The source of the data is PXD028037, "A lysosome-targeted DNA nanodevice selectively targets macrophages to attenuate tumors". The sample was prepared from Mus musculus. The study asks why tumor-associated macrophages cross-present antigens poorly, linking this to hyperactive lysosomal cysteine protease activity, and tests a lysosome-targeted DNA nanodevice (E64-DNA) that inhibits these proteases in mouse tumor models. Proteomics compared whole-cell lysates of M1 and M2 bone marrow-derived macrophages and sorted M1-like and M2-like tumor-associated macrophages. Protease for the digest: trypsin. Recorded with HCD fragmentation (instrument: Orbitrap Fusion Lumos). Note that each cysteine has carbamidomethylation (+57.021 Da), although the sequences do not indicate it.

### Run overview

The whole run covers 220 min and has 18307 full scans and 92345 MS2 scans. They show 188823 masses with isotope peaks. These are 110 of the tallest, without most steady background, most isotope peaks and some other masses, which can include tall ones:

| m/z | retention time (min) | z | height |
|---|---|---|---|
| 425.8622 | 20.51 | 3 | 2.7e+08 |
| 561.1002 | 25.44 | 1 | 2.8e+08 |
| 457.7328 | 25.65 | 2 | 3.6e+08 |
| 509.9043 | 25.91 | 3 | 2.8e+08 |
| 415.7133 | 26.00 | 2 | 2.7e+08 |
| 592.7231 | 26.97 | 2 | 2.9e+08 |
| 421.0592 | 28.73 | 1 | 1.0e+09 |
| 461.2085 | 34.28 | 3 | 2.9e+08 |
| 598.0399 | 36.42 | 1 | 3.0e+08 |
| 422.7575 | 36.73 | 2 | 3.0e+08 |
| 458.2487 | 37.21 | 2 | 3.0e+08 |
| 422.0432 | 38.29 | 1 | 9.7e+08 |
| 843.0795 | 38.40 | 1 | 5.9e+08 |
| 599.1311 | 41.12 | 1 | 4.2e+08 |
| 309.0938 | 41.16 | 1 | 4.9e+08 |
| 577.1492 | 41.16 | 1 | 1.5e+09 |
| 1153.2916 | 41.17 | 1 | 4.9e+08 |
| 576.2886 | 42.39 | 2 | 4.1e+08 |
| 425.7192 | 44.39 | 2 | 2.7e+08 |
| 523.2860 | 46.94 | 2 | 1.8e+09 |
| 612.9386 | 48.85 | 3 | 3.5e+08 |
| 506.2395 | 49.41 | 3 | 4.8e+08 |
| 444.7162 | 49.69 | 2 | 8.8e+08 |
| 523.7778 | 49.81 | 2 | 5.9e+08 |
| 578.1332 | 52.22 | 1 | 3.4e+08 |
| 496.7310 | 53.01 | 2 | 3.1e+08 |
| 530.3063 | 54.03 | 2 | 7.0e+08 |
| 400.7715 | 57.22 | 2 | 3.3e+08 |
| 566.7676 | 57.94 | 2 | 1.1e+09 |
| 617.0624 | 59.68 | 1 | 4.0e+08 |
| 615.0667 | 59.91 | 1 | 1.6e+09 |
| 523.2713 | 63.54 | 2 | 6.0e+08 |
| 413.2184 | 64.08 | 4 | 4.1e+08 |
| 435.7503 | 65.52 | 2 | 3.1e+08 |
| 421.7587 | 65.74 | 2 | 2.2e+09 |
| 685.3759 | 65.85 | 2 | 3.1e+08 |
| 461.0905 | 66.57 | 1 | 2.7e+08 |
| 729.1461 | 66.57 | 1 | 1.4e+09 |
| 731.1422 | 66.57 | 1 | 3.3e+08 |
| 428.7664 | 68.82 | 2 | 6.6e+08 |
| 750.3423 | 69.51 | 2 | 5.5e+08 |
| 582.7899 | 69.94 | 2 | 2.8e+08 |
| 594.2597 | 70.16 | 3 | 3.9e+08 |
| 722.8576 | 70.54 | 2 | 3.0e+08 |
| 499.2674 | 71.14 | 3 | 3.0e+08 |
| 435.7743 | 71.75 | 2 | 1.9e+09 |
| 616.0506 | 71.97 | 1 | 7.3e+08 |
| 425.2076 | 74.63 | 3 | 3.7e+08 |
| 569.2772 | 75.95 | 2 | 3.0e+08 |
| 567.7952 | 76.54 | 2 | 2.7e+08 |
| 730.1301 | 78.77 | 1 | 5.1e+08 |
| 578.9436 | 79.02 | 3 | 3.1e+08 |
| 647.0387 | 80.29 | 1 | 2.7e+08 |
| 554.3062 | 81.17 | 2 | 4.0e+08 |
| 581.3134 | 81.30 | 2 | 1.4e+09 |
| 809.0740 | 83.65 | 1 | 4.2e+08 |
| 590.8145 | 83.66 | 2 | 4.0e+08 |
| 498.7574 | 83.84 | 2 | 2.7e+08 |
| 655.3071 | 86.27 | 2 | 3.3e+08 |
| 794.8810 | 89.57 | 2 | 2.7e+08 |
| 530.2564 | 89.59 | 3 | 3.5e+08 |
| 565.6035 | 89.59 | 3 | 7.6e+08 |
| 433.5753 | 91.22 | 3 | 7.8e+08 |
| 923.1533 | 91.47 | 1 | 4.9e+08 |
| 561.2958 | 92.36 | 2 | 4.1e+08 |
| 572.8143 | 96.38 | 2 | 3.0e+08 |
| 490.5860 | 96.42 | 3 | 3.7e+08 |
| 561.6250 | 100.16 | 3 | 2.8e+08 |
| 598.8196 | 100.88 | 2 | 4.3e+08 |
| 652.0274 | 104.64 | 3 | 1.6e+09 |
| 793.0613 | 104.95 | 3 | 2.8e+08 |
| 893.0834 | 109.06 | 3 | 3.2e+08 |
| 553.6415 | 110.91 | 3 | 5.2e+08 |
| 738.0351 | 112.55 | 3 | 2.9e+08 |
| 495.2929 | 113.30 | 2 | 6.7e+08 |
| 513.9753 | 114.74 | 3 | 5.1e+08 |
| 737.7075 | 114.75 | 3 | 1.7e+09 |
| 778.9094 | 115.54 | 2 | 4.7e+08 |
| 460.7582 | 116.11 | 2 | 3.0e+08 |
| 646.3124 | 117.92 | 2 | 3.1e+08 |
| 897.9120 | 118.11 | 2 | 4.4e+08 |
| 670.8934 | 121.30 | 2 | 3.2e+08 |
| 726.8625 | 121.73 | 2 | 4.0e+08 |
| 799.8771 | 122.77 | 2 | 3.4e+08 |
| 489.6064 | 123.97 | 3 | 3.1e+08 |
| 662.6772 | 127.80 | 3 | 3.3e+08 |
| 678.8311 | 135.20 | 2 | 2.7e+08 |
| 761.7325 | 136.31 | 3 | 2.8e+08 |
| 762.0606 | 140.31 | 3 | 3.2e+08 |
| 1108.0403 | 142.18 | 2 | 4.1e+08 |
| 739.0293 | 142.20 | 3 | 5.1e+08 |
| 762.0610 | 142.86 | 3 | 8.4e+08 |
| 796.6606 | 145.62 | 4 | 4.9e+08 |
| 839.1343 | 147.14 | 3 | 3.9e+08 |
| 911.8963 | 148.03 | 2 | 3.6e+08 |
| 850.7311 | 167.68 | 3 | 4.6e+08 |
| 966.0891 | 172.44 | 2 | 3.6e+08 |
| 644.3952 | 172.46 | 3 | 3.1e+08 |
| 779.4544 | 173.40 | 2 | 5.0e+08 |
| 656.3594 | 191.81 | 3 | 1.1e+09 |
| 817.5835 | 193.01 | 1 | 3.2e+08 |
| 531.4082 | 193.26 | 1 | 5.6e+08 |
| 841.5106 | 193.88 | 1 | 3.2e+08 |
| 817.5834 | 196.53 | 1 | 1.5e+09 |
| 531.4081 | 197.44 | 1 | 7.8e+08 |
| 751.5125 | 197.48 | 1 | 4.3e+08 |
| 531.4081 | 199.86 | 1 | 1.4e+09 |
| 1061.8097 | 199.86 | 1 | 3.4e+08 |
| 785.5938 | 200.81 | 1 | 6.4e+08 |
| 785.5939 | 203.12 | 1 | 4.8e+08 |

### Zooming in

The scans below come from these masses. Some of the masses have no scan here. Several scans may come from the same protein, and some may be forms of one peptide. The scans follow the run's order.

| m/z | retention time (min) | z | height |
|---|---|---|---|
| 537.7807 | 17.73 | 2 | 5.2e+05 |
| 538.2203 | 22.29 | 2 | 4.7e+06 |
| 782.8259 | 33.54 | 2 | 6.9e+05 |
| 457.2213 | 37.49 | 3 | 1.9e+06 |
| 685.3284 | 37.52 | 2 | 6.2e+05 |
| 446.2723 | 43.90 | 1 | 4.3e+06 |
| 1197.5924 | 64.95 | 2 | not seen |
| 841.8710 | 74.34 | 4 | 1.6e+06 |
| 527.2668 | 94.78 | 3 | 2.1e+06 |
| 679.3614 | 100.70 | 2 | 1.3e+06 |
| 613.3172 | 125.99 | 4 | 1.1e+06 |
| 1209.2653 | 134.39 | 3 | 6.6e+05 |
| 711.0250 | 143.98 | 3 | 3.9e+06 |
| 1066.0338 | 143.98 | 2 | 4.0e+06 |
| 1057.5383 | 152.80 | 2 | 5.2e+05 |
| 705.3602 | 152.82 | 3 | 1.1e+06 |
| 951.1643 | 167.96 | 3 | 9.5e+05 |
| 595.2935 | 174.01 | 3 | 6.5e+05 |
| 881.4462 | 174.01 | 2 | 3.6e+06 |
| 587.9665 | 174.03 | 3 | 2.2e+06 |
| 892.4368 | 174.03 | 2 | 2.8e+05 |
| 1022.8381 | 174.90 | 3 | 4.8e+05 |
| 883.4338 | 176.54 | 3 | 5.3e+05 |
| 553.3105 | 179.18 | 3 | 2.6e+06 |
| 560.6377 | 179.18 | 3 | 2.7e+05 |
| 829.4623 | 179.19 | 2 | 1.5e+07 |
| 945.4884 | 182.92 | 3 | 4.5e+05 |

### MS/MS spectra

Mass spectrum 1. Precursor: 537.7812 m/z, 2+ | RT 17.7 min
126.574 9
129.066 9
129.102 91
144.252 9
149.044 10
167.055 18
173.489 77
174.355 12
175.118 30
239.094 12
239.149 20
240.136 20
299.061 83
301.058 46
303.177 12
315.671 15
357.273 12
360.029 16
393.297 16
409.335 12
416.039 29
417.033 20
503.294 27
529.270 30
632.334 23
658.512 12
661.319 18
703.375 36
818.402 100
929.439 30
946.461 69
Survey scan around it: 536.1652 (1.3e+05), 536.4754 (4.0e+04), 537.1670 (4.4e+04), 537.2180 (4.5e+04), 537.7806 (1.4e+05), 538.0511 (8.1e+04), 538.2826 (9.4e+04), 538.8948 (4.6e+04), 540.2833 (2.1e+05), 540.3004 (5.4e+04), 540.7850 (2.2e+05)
Possible peptides:
1. KQDAESLQR: 99%
Peak labels:
- y1, 175.118
- b2-18, 239.149
- b2-17, 240.136
- y2, 303.177
- y4, 503.294
- precursor-17(2+), 529.270
- y5, 632.334
- y6, 703.375
- y7, 818.402
- y8-17, 929.439
- y8, 946.461

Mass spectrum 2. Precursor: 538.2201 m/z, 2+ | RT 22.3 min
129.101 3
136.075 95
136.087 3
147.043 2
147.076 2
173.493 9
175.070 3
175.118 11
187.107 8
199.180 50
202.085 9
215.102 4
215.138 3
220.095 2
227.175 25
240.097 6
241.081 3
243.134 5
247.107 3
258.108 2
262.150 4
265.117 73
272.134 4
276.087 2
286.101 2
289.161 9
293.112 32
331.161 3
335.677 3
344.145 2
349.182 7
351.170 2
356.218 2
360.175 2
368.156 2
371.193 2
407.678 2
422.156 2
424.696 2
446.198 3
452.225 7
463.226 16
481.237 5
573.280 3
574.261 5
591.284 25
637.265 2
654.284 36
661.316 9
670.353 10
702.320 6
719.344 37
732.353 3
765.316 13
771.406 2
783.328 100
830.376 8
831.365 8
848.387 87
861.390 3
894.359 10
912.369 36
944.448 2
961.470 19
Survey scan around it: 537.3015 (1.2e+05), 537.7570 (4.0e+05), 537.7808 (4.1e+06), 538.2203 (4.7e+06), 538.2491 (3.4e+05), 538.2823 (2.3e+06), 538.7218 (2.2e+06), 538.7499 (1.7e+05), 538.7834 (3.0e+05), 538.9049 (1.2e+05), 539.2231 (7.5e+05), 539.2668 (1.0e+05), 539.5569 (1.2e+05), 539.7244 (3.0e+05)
Possible peptides:
1. YEEDSYNR: 99%
Peak labels:
- Y immonium, 136.075
- y1, 175.118
- a2, 265.117
- y2-17, 272.134
- y2, 289.161
- b2, 293.112
- b3, 422.156
- y3, 452.225
- y5, 654.284
- y6-18, 765.316
- y6, 783.328
- y7-18, 894.359
- y7, 912.369

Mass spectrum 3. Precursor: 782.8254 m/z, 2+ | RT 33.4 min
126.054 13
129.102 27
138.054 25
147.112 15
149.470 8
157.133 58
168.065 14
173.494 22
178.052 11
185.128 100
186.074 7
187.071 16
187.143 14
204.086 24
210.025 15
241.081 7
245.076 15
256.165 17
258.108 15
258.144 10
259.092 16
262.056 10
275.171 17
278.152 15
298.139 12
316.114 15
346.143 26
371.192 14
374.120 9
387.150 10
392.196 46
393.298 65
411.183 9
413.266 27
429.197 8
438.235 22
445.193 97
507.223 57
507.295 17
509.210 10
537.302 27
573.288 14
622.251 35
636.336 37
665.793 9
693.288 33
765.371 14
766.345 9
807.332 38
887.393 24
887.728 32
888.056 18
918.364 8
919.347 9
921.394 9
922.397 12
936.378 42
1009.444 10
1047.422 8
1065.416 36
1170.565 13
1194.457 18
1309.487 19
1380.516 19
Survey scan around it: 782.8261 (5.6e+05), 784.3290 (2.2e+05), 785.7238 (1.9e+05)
Possible peptides:
1. LAADEEENADN(deam)NMK: 90%
2. LAADEEENADNN(deam)MK: 5%
The fragments leave the site open.
Peak labels for the first candidate:
- y1-18, 129.102
- y1, 147.112
- a2, 157.133
- b2, 185.128
- int(AD), 187.071
- int(EE-18), 241.081
- int(DE), 245.076
- b3, 256.165
- int(AAD), 258.108
- int(EE), 259.092
- y2, 278.152
- int(ADE), 316.114
- b4, 371.192
- int(DEE), 374.120
- int(AADE), 387.150
- y3, 392.196
- y4, 507.223
- y5, 622.251
- y6, 693.288
- y7, 807.332
- y8-18, 918.364
- y8-17, 919.347
- y8, 936.378
- y9, 1065.416
- y10, 1194.457
- y11, 1309.487
- y12, 1380.516

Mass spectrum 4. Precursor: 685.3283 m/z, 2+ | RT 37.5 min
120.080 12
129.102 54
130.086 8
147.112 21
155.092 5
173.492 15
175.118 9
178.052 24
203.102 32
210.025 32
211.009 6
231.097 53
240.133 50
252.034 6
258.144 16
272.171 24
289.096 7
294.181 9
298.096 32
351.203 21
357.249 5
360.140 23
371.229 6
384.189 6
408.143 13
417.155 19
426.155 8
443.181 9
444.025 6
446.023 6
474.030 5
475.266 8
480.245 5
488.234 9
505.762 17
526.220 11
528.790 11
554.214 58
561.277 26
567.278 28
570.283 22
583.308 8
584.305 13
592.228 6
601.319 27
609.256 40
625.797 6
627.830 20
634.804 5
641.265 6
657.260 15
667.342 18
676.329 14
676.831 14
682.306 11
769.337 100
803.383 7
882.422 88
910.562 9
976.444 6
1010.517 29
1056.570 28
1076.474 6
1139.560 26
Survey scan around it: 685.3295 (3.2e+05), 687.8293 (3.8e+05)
Possible peptides:
1. TEEKISDSEGFK: 99%
Peak labels:
- F immonium, 120.080
- y1-18, 129.102
- y1-17, 130.086
- y1, 147.112
- a2, 203.102
- b2, 231.097
- int(EK-18), 240.133
- int(EK), 258.144
- y2, 294.181
- y3, 351.203
- b3, 360.140
- int(EKI), 371.229
- y4, 480.245
- b4, 488.234
- y9(2+), 505.762
- y10-18(2+), 561.277
- y5, 567.278
- y10(2+), 570.283
- b5-18, 583.308
- b5, 601.319
- y11-18(2+), 625.797
- y11(2+), 634.804
- y6, 682.306
- y7, 769.337
- b7, 803.383
- y8, 882.422
- y9, 1010.517
- b10, 1076.474
- y10, 1139.560

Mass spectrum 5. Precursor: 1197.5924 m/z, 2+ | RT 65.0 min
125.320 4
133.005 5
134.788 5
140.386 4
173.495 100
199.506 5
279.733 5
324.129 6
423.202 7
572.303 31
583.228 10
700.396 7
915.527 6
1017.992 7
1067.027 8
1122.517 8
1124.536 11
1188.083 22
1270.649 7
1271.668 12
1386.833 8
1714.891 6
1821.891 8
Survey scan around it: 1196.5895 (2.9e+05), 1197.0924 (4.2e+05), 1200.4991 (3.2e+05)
Possible peptides: unidentified

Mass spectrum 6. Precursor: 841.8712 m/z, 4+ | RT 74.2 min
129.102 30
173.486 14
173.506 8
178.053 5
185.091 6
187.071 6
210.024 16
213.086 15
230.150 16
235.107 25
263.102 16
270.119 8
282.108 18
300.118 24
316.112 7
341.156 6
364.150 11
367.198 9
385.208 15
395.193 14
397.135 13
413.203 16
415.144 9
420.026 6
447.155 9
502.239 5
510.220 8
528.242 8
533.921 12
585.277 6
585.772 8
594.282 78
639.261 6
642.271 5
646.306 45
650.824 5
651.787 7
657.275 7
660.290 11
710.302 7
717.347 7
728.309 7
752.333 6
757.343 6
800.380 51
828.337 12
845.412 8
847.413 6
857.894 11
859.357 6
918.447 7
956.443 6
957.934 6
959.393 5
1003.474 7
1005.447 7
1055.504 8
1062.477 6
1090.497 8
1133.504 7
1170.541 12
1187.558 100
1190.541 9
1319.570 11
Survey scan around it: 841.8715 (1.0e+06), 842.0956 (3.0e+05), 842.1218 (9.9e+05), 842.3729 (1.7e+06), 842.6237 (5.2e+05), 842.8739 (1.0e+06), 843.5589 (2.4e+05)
Possible peptides:
1. DFTKPQQCGAGEMAEDPDSIPSTQQPHAAHN: 99%
Peak labels:
- int(PS), 185.091
- int(GE), 187.071
- int(DP), 213.086
- int(TK), 230.150
- a2, 235.107
- b2, 263.102
- y2, 270.119
- int(PDS-18), 282.108
- int(PDS), 300.118
- int(AED), 316.112
- y3, 341.156
- b3, 364.150
- int(SIPS), 385.208
- int(PDSI), 413.203
- int(DPDS), 415.144
- int(MAED), 447.155
- y9(2+), 502.239
- y15(3+), 533.921
- y11-18(2+), 585.277
- y11-17(2+), 585.772
- y11(2+), 594.282
- int(PQQCGA), 642.271
- y6, 646.306
- y12(2+), 650.824
- b12(2+), 660.290
- y7-17, 757.343
- y15(2+), 800.380
- b7, 845.412
- y16(2+), 857.894
- y18(2+), 957.934
- y9, 1003.474
- b8, 1005.447
- b9, 1062.477
- y10, 1090.497
- b10, 1133.504
- y11-17, 1170.541
- y11, 1187.558
- b11, 1190.541
- b12, 1319.570

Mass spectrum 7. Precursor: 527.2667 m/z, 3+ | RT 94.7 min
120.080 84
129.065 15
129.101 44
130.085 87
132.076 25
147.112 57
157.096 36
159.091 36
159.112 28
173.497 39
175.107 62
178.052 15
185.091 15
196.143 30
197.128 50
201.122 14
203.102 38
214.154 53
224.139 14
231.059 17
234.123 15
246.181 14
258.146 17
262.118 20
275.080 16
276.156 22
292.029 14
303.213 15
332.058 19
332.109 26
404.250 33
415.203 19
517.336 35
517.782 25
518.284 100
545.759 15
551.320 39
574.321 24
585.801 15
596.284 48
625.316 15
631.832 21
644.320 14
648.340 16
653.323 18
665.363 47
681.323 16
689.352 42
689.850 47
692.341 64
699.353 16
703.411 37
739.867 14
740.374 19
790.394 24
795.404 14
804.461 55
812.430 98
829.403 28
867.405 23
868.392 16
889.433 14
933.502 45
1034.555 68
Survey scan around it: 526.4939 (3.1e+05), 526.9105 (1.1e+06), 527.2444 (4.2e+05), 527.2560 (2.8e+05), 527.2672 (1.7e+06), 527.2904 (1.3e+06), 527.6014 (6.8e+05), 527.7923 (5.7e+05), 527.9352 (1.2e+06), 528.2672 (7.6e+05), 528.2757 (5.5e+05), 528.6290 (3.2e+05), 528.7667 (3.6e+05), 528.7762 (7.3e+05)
Possible peptides:
1. TTDDLTETWLKEK: 99%
Peak labels:
- y1-18, 129.101
- y1-17, 130.085
- y1, 147.112
- W immonium, 159.091
- a2, 175.107
- b2-18, 185.091
- b2, 203.102
- y2-18, 258.146
- y2, 276.156
- int(TDD), 332.109
- y3, 404.250
- y4, 517.336
- y8(2+), 517.782
- y9(2+), 574.321
- y10(2+), 631.832
- b11-17(2+), 644.320
- y11(2+), 689.352
- y11(2+)+i, 689.850
- y5, 703.411
- y12(2+), 739.867
- y12(2+)+i, 740.374
- precursor(2+), 790.394
- y6, 804.461
- y7, 933.502
- y8, 1034.555

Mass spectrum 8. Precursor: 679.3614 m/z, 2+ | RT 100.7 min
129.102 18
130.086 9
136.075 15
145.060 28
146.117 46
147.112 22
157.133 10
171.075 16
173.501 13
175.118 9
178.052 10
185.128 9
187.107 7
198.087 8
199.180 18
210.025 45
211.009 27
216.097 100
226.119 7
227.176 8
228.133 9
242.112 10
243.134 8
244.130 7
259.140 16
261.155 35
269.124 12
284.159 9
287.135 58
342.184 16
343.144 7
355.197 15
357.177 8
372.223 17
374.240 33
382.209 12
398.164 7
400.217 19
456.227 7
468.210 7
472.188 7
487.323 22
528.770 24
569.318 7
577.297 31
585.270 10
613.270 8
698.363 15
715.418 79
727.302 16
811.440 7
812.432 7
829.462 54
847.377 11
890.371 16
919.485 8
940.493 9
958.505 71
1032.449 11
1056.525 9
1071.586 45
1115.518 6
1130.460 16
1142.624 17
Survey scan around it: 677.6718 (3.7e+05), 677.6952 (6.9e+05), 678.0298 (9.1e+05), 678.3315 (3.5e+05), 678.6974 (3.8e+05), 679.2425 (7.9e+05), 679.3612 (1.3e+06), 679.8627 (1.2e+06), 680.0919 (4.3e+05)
Possible peptides:
1. SGAALENPMLLNK: 99%
Peak labels:
- y1-18, 129.102
- y1-17, 130.086
- b2, 145.060
- y1, 147.112
- int(AL-28), 157.133
- int(AL), 185.128
- b3-18, 198.087
- int(LL-28), 199.180
- b3, 216.097
- int(LL), 227.176
- int(LN), 228.133
- int(LE), 243.134
- y2-17, 244.130
- a4, 259.140
- y2, 261.155
- b4-18, 269.124
- b4, 287.135
- int(PML), 342.184
- int(NPM), 343.144
- int(LEN), 357.177
- a5, 372.223
- y3, 374.240
- b5-18, 382.209
- b5, 400.217
- int(NPML), 456.227
- int(ENPM), 472.188
- y4, 487.323
- y6, 715.418
- y7-17, 812.432
- y7, 829.462
- y8-18, 940.493
- y8, 958.505
- y9, 1071.586
- y10, 1142.624

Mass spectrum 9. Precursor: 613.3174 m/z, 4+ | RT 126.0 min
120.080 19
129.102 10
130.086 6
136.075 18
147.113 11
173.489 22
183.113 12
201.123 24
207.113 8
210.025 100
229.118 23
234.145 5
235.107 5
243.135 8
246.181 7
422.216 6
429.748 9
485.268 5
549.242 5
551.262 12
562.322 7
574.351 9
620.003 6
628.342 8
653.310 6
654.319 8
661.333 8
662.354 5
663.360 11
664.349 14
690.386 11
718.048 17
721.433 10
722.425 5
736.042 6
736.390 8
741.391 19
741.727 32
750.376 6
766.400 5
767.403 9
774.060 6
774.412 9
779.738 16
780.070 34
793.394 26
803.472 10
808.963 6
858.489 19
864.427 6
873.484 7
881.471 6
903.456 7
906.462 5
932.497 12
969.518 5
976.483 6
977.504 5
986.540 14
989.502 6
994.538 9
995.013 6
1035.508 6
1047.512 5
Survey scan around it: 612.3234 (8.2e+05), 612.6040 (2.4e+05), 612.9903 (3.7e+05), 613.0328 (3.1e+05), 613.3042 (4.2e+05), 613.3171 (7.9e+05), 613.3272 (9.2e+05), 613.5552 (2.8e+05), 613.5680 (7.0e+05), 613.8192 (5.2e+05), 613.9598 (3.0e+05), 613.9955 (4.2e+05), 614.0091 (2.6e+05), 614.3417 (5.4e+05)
Possible peptides:
1. LDAYNQEKQNFIQHFSQIVK: 99%
Peak labels:
- F immonium, 120.080
- y1-18, 129.102
- y1-17, 130.086
- Y immonium, 136.075
- y1, 147.113
- a2, 201.123
- b2, 229.118
- y2, 246.181
- y7(2+), 429.748
- y8-17(2+), 485.268
- y5, 574.351
- y16(3+), 663.360
- y6, 721.433
- y12-17(2+), 736.390
- y18(3+), 741.391
- y18(3+)+i, 741.727
- y19(3+), 779.738
- y19(3+)+i, 780.070
- y13(2+), 808.963
- y7, 858.489
- y14(2+), 873.484
- y8-17, 969.518
- y8, 986.540
- y16(2+), 994.538

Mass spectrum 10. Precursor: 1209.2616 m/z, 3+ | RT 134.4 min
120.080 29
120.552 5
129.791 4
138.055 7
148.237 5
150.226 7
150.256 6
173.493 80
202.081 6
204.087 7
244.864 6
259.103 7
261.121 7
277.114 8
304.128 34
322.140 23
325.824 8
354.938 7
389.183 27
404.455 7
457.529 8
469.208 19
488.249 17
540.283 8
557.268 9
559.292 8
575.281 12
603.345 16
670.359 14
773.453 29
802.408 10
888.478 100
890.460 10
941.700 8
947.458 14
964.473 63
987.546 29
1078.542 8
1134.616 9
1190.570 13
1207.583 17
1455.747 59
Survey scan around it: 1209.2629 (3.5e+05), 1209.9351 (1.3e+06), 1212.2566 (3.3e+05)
Possible peptides: unidentified

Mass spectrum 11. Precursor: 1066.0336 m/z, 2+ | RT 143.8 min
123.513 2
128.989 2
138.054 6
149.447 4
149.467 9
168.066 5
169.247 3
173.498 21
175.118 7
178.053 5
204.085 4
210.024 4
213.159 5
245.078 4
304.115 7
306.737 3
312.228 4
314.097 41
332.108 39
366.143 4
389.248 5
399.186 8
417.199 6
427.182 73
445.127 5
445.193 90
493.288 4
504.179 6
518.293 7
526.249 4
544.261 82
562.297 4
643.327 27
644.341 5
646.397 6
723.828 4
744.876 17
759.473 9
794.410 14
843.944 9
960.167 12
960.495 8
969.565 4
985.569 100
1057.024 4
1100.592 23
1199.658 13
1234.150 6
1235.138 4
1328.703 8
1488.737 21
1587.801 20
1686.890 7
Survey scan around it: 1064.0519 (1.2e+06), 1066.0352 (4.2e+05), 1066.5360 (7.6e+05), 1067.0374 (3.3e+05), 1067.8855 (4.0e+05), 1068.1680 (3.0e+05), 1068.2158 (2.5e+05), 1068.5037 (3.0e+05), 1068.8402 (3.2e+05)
Possible peptides:
1. (ac)-SDSLVVCEVDPELKETLR: 99%
Peak labels:
- y1, 175.118
- int(LV), 213.159
- b2, 245.078
- a3, 304.115
- int(LVV), 312.228
- b3-18, 314.097
- b3, 332.108
- y3, 389.248
- a4, 417.199
- b4-18, 427.182
- b4, 445.193
- int(CEVD), 504.179
- y4, 518.293
- b5-18, 526.249
- b5, 544.261
- b6, 643.327
- y5, 646.397
- y12(2+), 744.876
- y6, 759.473
- y13(2+), 794.410
- y14(2+), 843.944
- y8, 985.569
- precursor-18(2+), 1057.024
- y9, 1100.592
- y10, 1199.658
- y11, 1328.703
- y12, 1488.737
- y13, 1587.801
- y14, 1686.890

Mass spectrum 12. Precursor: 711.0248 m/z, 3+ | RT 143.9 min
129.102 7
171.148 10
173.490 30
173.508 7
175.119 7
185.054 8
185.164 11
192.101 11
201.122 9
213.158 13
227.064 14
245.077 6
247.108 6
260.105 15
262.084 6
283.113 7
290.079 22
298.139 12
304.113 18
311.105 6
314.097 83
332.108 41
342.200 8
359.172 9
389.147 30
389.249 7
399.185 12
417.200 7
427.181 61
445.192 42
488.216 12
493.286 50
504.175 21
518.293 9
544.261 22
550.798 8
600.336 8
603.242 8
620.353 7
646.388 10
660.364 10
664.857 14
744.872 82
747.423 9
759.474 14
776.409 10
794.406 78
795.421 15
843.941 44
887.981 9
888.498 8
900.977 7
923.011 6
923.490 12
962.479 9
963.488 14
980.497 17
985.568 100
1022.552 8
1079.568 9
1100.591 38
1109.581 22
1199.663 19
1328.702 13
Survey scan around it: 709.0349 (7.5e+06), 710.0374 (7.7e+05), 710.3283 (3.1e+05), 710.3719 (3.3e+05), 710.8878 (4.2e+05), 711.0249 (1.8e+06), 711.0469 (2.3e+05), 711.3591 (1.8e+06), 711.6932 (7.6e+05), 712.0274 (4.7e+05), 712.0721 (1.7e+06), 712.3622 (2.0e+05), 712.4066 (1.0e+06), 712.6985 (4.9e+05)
The same neutral mass as scan 11, at another charge and at about the same time. Recurring here: scan 11's y6, y8, y9, y10, y11, y12(2+), y13(2+) and y14(2+).
Possible peptides:
1. (ac)-SDSLVVCEVDPELKETLR: 99%
Peak labels:
- y1, 175.119
- int(LV-28), 185.164
- int(SL), 201.122
- int(LV), 213.158
- b2-18, 227.064
- b2, 245.077
- int(VC), 260.105
- int(CE-28), 262.084
- int(CE), 290.079
- a3, 304.113
- b3-18, 314.097
- b3, 332.108
- int(VVC), 359.172
- int(VCE), 389.147
- y3, 389.249
- a4, 417.200
- b4-18, 427.181
- b4, 445.192
- int(VVCE), 488.216
- y8(2+), 493.286
- int(CEVD), 504.175
- y4, 518.293
- b5, 544.261
- y9(2+), 550.798
- y10(2+), 600.336
- y5, 646.388
- y11(2+), 664.857
- y12(2+), 744.872
- y6, 759.474
- y13(2+), 794.406
- y14(2+), 843.941
- y8, 985.568
- y9, 1100.591
- y10, 1199.663
- y11, 1328.702

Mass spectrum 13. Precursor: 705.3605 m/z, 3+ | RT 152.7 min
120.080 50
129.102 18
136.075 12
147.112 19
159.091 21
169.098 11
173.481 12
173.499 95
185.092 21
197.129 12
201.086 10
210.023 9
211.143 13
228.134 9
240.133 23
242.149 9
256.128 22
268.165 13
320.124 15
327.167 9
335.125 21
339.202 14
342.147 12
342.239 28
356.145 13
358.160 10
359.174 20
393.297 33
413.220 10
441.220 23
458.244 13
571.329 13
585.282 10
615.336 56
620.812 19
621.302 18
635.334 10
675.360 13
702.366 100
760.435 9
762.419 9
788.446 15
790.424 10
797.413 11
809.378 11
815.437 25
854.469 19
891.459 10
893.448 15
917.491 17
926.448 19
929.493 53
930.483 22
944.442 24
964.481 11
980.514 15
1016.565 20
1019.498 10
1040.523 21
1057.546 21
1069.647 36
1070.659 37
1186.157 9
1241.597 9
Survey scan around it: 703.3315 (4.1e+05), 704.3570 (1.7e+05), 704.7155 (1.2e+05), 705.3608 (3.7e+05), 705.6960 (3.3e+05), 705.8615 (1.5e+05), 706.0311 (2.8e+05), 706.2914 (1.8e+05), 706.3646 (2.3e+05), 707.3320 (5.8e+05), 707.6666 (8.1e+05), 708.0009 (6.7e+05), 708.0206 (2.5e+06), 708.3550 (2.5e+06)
Possible peptides:
1. QMVVLEDELQNISPEELK: 99%
Peak labels:
- y1-18, 129.102
- y1, 147.112
- b3-17, 342.147
- int(PEE), 356.145
- int(LED), 358.160
- b3, 359.174
- b4-17, 441.220
- b4, 458.244
- b5, 571.329
- y5, 615.336
- y6, 702.366
- y7, 815.437
- y8, 929.493
- b8, 944.442
- y9-17, 1040.523
- y9, 1057.546

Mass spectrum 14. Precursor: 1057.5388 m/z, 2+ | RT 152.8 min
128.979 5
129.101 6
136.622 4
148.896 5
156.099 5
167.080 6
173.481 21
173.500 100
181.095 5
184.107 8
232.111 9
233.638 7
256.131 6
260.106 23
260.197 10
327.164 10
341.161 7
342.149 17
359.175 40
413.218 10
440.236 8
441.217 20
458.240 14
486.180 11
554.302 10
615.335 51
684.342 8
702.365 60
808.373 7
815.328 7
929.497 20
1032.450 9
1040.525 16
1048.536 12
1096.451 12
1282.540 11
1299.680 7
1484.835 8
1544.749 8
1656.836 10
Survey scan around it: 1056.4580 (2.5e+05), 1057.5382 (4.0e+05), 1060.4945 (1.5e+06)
The same neutral mass as scan 13, at another charge and at about the same time. Shared peaks include scan 13's b3, b4, y5, y6 and y8.
Possible peptides:
1. QMVVLEDELQNISPEELK: 90%
Peak labels:
- y1-18, 129.101
- a2, 232.111
- b2, 260.106
- y2, 260.197
- b3-18, 341.161
- b3-17, 342.149
- b3, 359.175
- b4-18, 440.236
- b4-17, 441.217
- b4, 458.240
- b5-17, 554.302
- y5, 615.335
- y6, 702.365
- y8, 929.497
- y9-17, 1040.525
- precursor-18(2+), 1048.536
- y11, 1299.680
- y14, 1656.836

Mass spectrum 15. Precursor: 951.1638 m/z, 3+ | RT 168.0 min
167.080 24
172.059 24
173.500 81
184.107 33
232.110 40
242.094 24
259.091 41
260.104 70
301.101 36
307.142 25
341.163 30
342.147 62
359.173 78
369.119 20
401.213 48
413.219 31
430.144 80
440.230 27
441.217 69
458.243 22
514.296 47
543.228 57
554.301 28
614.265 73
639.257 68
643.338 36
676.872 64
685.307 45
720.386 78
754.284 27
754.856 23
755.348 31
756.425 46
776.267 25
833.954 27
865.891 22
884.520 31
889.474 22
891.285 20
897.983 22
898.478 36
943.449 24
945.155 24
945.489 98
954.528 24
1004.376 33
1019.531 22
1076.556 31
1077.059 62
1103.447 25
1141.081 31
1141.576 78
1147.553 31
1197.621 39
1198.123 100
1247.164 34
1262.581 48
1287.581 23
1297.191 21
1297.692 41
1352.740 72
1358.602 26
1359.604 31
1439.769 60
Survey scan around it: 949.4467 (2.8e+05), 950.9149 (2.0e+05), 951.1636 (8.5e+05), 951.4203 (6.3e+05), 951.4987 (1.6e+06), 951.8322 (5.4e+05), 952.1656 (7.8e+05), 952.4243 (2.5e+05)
Against scan 14, this peptide measures about 737.41 Da heavier. The peaks in common include scan 14's b2, b3 and b4. Shifted by that mass: that scan's y5 to 1352.740 (y11 here), y6 to 1439.769 (y12 here).
Possible peptides:
1. QMVVLEDELQNISPEELKLELPER: 99%
Peak labels:
- a2, 232.110
- b2-18, 242.094
- int(EE), 259.091
- b2, 260.104
- b3-18, 341.163
- b3-17, 342.147
- b3, 359.173
- y3, 401.213
- b4-18, 440.230
- b4-17, 441.217
- b4, 458.243
- y4, 514.296
- b5-17, 554.301
- y5, 643.338
- y11(2+), 676.872
- y12(2+), 720.386
- y6, 756.425
- y14(2+), 833.954
- y7, 884.520
- y15-17(2+), 889.474
- y15(2+), 897.983
- y15(2+)+i, 898.478
- precursor-18(3+), 945.155
- precursor-17(3+), 945.489
- y16(2+), 954.528
- y18(2+), 1076.556
- y18(2+)+i, 1077.059
- y19(2+), 1141.081
- y19(2+)+i, 1141.576
- y20(2+), 1197.621
- y20(2+)+i, 1198.123
- y21(2+), 1247.164
- y11, 1352.740
- y12, 1439.769

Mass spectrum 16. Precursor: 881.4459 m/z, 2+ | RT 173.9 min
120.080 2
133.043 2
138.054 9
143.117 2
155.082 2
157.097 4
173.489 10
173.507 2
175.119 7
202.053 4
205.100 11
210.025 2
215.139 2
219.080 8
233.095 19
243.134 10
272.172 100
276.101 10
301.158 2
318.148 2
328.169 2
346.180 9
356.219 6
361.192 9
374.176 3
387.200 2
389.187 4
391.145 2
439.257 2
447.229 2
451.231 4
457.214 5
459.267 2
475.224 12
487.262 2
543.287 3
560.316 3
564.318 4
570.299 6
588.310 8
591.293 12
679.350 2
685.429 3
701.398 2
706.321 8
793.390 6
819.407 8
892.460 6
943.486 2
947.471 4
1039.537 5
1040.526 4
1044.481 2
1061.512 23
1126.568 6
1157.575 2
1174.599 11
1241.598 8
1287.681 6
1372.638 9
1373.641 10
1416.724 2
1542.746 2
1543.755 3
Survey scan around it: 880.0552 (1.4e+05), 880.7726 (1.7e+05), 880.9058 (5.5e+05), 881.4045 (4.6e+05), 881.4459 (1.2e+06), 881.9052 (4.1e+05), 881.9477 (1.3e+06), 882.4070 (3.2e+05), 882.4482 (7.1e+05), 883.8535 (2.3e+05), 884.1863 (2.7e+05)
Possible peptides:
1. TMLELINQLDGFDPR: 99%
Peak labels:
- F immonium, 120.080
- y1, 175.119
- a2, 205.100
- int(LE-28), 215.139
- b2, 233.095
- int(LE), 243.134
- y2, 272.172
- b3-18, 328.169
- b3, 346.180
- int(LEL), 356.219
- int(MLE), 374.176
- y3, 387.200
- a4, 447.229
- b4-18, 457.214
- b4, 475.224
- int(MLEL), 487.262
- a5, 560.316
- b5-18, 570.299
- b5, 588.310
- y5, 591.293
- b6, 701.398
- y6, 706.321
- y7, 819.407
- b8, 943.486
- y8, 947.471
- y9-17, 1044.481
- y9, 1061.512
- y10-17, 1157.575
- y10, 1174.599
- y11, 1287.681
- y12, 1416.724

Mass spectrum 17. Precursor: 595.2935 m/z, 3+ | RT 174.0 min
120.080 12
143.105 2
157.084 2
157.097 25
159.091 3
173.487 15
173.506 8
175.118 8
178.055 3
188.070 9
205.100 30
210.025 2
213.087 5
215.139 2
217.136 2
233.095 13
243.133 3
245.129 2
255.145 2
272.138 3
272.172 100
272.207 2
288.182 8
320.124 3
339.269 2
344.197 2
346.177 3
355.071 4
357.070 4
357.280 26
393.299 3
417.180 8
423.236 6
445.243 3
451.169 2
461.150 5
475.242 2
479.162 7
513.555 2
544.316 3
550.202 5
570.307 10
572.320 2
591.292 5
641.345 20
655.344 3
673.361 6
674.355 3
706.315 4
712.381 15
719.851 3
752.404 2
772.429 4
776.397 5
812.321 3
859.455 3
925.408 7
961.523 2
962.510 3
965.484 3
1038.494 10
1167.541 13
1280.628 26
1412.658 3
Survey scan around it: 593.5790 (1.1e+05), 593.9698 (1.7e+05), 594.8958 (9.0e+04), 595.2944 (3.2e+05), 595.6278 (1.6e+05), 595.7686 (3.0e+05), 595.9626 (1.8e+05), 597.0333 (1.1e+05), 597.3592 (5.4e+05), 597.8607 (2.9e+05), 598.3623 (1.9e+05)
Compared with scan 16, this peptide measures about 21.98 Da heavier. Recurring here: scan 16's b2, b3, y1, y2, y5 and y6. Moved by the same mass: that scan's b8 to 965.484.
Possible peptides:
1. TMLELINQLDGFDPR with a sodium ion in place of a proton (+21.982 Da); the site is not settled: 90%
Peak labels:
- F immonium, 120.080
- y1, 175.118
- a2, 205.100
- b2, 233.095
- y2-17, 255.145
- y2, 272.172
- int(DGF), 320.124
- b3, 346.177
- int(GFDP), 417.180
- y5, 591.292
- y6, 706.315
- y12(2+), 719.851
- y13(2+), 776.397
- b8, 965.484

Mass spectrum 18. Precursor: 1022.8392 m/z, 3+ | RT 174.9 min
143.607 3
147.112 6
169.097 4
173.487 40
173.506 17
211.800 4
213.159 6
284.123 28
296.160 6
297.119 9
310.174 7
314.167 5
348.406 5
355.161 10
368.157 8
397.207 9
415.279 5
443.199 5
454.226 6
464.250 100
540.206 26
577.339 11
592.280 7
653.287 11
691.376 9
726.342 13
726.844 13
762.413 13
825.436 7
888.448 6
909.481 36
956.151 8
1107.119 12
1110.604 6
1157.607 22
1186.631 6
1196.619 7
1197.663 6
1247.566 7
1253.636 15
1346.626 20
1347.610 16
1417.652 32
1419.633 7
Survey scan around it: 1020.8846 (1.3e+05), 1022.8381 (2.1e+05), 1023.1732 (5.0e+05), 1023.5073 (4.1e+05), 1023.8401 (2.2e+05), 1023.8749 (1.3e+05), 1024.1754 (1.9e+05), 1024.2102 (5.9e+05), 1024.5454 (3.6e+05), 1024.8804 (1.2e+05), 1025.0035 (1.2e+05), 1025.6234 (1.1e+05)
Possible peptides:
1. (pyro)-QQGAGDLCPSHLVAPADLGSSLFANIPGYK: 99%
Peak labels:
- y1, 147.112
- int(AP), 169.097
- int(LV), 213.159
- int(PAD), 284.123
- b3, 297.119
- y2, 310.174
- int(APAD), 355.161
- b4, 368.157
- int(PADL), 397.207
- y4, 464.250
- b6, 540.206
- y5, 577.339
- b7, 653.287
- y6, 691.376
- y7, 762.413
- y16(2+), 825.436
- y8, 909.481
- y11, 1196.619
- b12, 1247.566
- y12, 1253.636
- b13, 1346.626
- b14, 1417.652

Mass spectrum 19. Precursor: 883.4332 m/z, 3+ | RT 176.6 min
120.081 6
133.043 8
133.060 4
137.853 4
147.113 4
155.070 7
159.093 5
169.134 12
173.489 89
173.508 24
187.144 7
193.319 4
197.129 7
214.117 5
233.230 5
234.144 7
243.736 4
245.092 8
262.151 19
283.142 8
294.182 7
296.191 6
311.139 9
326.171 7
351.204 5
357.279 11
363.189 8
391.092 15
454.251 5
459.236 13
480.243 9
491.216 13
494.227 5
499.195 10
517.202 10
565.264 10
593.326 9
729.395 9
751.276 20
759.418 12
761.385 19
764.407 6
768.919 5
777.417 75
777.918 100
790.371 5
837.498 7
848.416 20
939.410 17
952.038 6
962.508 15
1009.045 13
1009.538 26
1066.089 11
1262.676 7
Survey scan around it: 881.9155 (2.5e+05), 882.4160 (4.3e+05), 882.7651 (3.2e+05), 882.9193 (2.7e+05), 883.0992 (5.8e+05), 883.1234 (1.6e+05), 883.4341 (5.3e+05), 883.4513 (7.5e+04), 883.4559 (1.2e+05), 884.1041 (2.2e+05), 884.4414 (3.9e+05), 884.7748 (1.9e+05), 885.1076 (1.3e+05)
Possible peptides: unknown
Seems to contain ions of: DDCFNVTLQPPVGELLSPVAMSEK [z=3] - y1 147.113, y3 363.189, b3 391.092, y4 494.227, y5 565.264, b6 751.276, y7 761.385, y8 848.416

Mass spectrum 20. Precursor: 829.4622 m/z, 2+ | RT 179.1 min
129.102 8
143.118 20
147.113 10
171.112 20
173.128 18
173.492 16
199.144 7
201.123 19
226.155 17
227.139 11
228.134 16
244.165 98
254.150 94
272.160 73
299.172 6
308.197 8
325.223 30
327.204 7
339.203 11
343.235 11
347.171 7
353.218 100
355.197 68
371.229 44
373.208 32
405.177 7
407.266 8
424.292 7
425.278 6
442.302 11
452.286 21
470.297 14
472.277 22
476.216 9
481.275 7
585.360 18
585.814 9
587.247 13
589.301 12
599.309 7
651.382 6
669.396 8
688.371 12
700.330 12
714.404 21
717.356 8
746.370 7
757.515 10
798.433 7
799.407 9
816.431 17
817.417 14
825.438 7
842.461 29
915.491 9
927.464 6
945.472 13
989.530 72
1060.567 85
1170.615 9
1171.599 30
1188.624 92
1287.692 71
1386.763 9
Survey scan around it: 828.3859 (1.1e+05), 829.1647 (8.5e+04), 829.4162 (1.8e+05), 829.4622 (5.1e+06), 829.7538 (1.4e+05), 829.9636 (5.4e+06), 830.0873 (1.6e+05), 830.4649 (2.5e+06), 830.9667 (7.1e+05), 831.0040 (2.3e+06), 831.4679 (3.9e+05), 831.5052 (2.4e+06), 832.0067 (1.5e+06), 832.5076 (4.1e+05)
Possible peptides:
1. GLTVVQAFQELVEPK: 99%
Peak labels:
- y1-18, 129.102
- a2, 143.118
- y1, 147.113
- b2, 171.112
- int(TV-28), 173.128
- int(VV), 199.144
- int(TV), 201.123
- y2-18, 226.155
- y2-17, 227.139
- int(VQ), 228.134
- y2, 244.165
- b3-18, 254.150
- b3, 272.160
- int(VQA), 299.172
- int(VVQ), 327.204
- a4, 343.235
- int(QAF), 347.171
- b4-18, 353.218
- y3-18, 355.197
- b4, 371.229
- y3, 373.208
- int(FQE), 405.177
- a5, 442.302
- b5-18, 452.286
- b5, 470.297
- y4, 472.277
- int(AFQE), 476.216
- y5, 585.360
- y10-18(2+), 585.814
- b7-18, 651.382
- b7, 669.396
- y6, 714.404
- y7-17, 825.438
- y7, 842.461
- y8, 989.530
- y9, 1060.567
- y10-18, 1170.615
- y10-17, 1171.599
- y10, 1188.624
- y11, 1287.692
- y12, 1386.763

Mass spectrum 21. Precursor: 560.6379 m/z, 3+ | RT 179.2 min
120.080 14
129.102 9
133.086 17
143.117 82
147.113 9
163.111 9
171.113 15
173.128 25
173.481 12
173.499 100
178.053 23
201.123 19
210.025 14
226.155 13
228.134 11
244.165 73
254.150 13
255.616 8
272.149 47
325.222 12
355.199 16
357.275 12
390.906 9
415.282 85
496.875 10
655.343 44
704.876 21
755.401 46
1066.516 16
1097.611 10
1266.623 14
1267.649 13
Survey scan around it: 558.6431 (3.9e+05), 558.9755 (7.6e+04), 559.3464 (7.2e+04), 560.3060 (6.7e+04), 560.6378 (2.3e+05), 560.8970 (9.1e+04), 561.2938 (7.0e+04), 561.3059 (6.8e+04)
Possible peptides:
1. GLTVVQAFQELVEPK with a sodium ion in place of a proton (+21.982 Da) (unlocalised): 40%
2. another sequence or form: 60%
Peak labels:
- F immonium, 120.080
- y1-18, 129.102
- a2, 143.117
- y1, 147.113
- b2, 171.113
- int(TV-28), 173.128
- int(TV), 201.123
- y2-18, 226.155
- int(VQ), 228.134
- y2, 244.165
- b3-18, 254.150
- y3-18, 355.199
- y11(2+), 655.343
- y12(2+), 704.876
- y13(2+), 755.401

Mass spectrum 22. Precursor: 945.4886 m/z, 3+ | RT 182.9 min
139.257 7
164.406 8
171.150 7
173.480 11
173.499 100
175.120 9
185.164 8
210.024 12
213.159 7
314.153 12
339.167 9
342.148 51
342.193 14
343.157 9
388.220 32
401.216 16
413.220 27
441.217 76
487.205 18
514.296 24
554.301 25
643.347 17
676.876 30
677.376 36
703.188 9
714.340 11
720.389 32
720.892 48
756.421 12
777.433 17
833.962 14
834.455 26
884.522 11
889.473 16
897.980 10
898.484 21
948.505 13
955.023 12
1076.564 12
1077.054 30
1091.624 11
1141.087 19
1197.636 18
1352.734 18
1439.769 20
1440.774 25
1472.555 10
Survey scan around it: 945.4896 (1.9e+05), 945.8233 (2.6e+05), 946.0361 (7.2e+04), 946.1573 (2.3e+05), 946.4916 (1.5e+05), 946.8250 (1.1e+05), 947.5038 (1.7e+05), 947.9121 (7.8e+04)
Compared with scan 15, the neutral mass is about 17.03 Da lighter. The peaks in common include scan 15's y11(2+), y12, y12(2+), y14(2+), y15(2+), y18(2+), y19(2+) and y20(2+). Moved by the same mass: that scan's b3 to 342.148, b4 to 441.217.
Possible peptides:
1. (pyro)-QMVVLEDELQNISPEELKLELPER: 99%
Peak labels:
- y1, 175.120
- int(VL-28), 185.164
- int(VL), 213.159
- a3, 314.153
- b3, 342.148
- y3, 401.216
- a4, 413.220
- b4, 441.217
- int(LEDE), 487.205
- y4, 514.296
- b5, 554.301
- y5, 643.347
- y11(2+), 676.876
- y11(2+)+i, 677.376
- y12(2+), 720.389
- y12(2+)+i, 720.892
- y6, 756.421
- y14(2+), 833.962
- y7, 884.522
- y15-17(2+), 889.473
- y15(2+), 897.980
- y15(2+)+i, 898.484
- y18(2+), 1076.564
- y19(2+), 1141.087
- y20(2+), 1197.636
- y11, 1352.734
- y12, 1439.769
- y12+i, 1440.774

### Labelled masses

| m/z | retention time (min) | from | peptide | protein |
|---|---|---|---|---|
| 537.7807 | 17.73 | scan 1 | KQDAESLQR | Fdps |
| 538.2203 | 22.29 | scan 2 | YEEDSYNR | Fdps |
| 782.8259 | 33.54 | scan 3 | LAADEEENADN(deam)NMK (site uncertain) | Tfrc |
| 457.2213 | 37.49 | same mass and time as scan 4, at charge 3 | TEEKISDSEGFK | Sfpq |
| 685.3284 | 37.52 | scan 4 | TEEKISDSEGFK | Sfpq |
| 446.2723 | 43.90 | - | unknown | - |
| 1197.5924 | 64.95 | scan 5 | unknown | - |
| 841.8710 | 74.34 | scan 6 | DFTKPQQCGAGEMAEDPDSIPSTQQPHAAHN | Samhd1 (or a close relative) |
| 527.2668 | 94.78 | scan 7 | TTDDLTETWLKEK | Gmfg |
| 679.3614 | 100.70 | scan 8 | SGAALENPMLLNK | Atg7 |
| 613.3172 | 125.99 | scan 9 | LDAYNQEKQNFIQHFSQIVK | Fdps |
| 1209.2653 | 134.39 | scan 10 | unknown | - |
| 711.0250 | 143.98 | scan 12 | (ac)-SDSLVVCEVDPELKETLR | Gmfg |
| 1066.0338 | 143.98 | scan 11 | (ac)-SDSLVVCEVDPELKETLR | Gmfg |
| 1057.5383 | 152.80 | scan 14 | QMVVLEDELQNISPEELK | Gmfg |
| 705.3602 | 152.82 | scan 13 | QMVVLEDELQNISPEELK | Gmfg |
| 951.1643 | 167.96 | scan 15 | QMVVLEDELQNISPEELKLELPER | Gmfg |
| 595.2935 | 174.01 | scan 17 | TMLELINQLDGFDPR, carrying a sodium ion in place of a proton (+21.982 Da) at an undetermined site | Psmc2 |
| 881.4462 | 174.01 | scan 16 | TMLELINQLDGFDPR | Psmc2 |
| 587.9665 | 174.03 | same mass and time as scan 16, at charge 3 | TMLELINQLDGFDPR | Psmc2 |
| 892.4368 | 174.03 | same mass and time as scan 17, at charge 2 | TMLELINQLDGFDPR with a sodium ion in place of a proton (+21.982 Da) (unlocalised) | Psmc2 |
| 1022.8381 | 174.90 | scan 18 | (pyro)-QQGAGDLCPSHLVAPADLGSSLFANIPGYK | Atg7 |
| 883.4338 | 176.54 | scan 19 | unknown | - |
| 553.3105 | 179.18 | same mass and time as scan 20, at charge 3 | GLTVVQAFQELVEPK | Fdps |
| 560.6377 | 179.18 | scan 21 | GLTVVQAFQELVEPK with a sodium ion in place of a proton (+21.982 Da); the site is not settled (only a guess) | Fdps, if the peptide is right |
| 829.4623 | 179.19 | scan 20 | GLTVVQAFQELVEPK | Fdps |
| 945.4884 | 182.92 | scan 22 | (pyro)-QMVVLEDELQNISPEELKLELPER | Gmfg |

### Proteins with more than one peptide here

- Scans 1, 2, 9 and 20: 4 peptides of Farnesyl pyrophosphate synthase (Fdps, Q920E5). These scans cover residues 7-26, 61-84 and 317-324 of its 353 residues. Scan 21 may belong here too.
- Scans 7, 11, 12, 13, 14, 15 and 22: 4 peptides of Glia maturation factor gamma (Gmfg, Q9ERL7). These scans cover residues 2-19, 41-64 and 125-137 of its 142 residues.
- Scans 8 and 18: 2 peptides of Ubiquitin-like modifier-activating enzyme ATG7 (Atg7, Q9D906). These scans cover residues 114-126 and 513-542 of its 698 residues.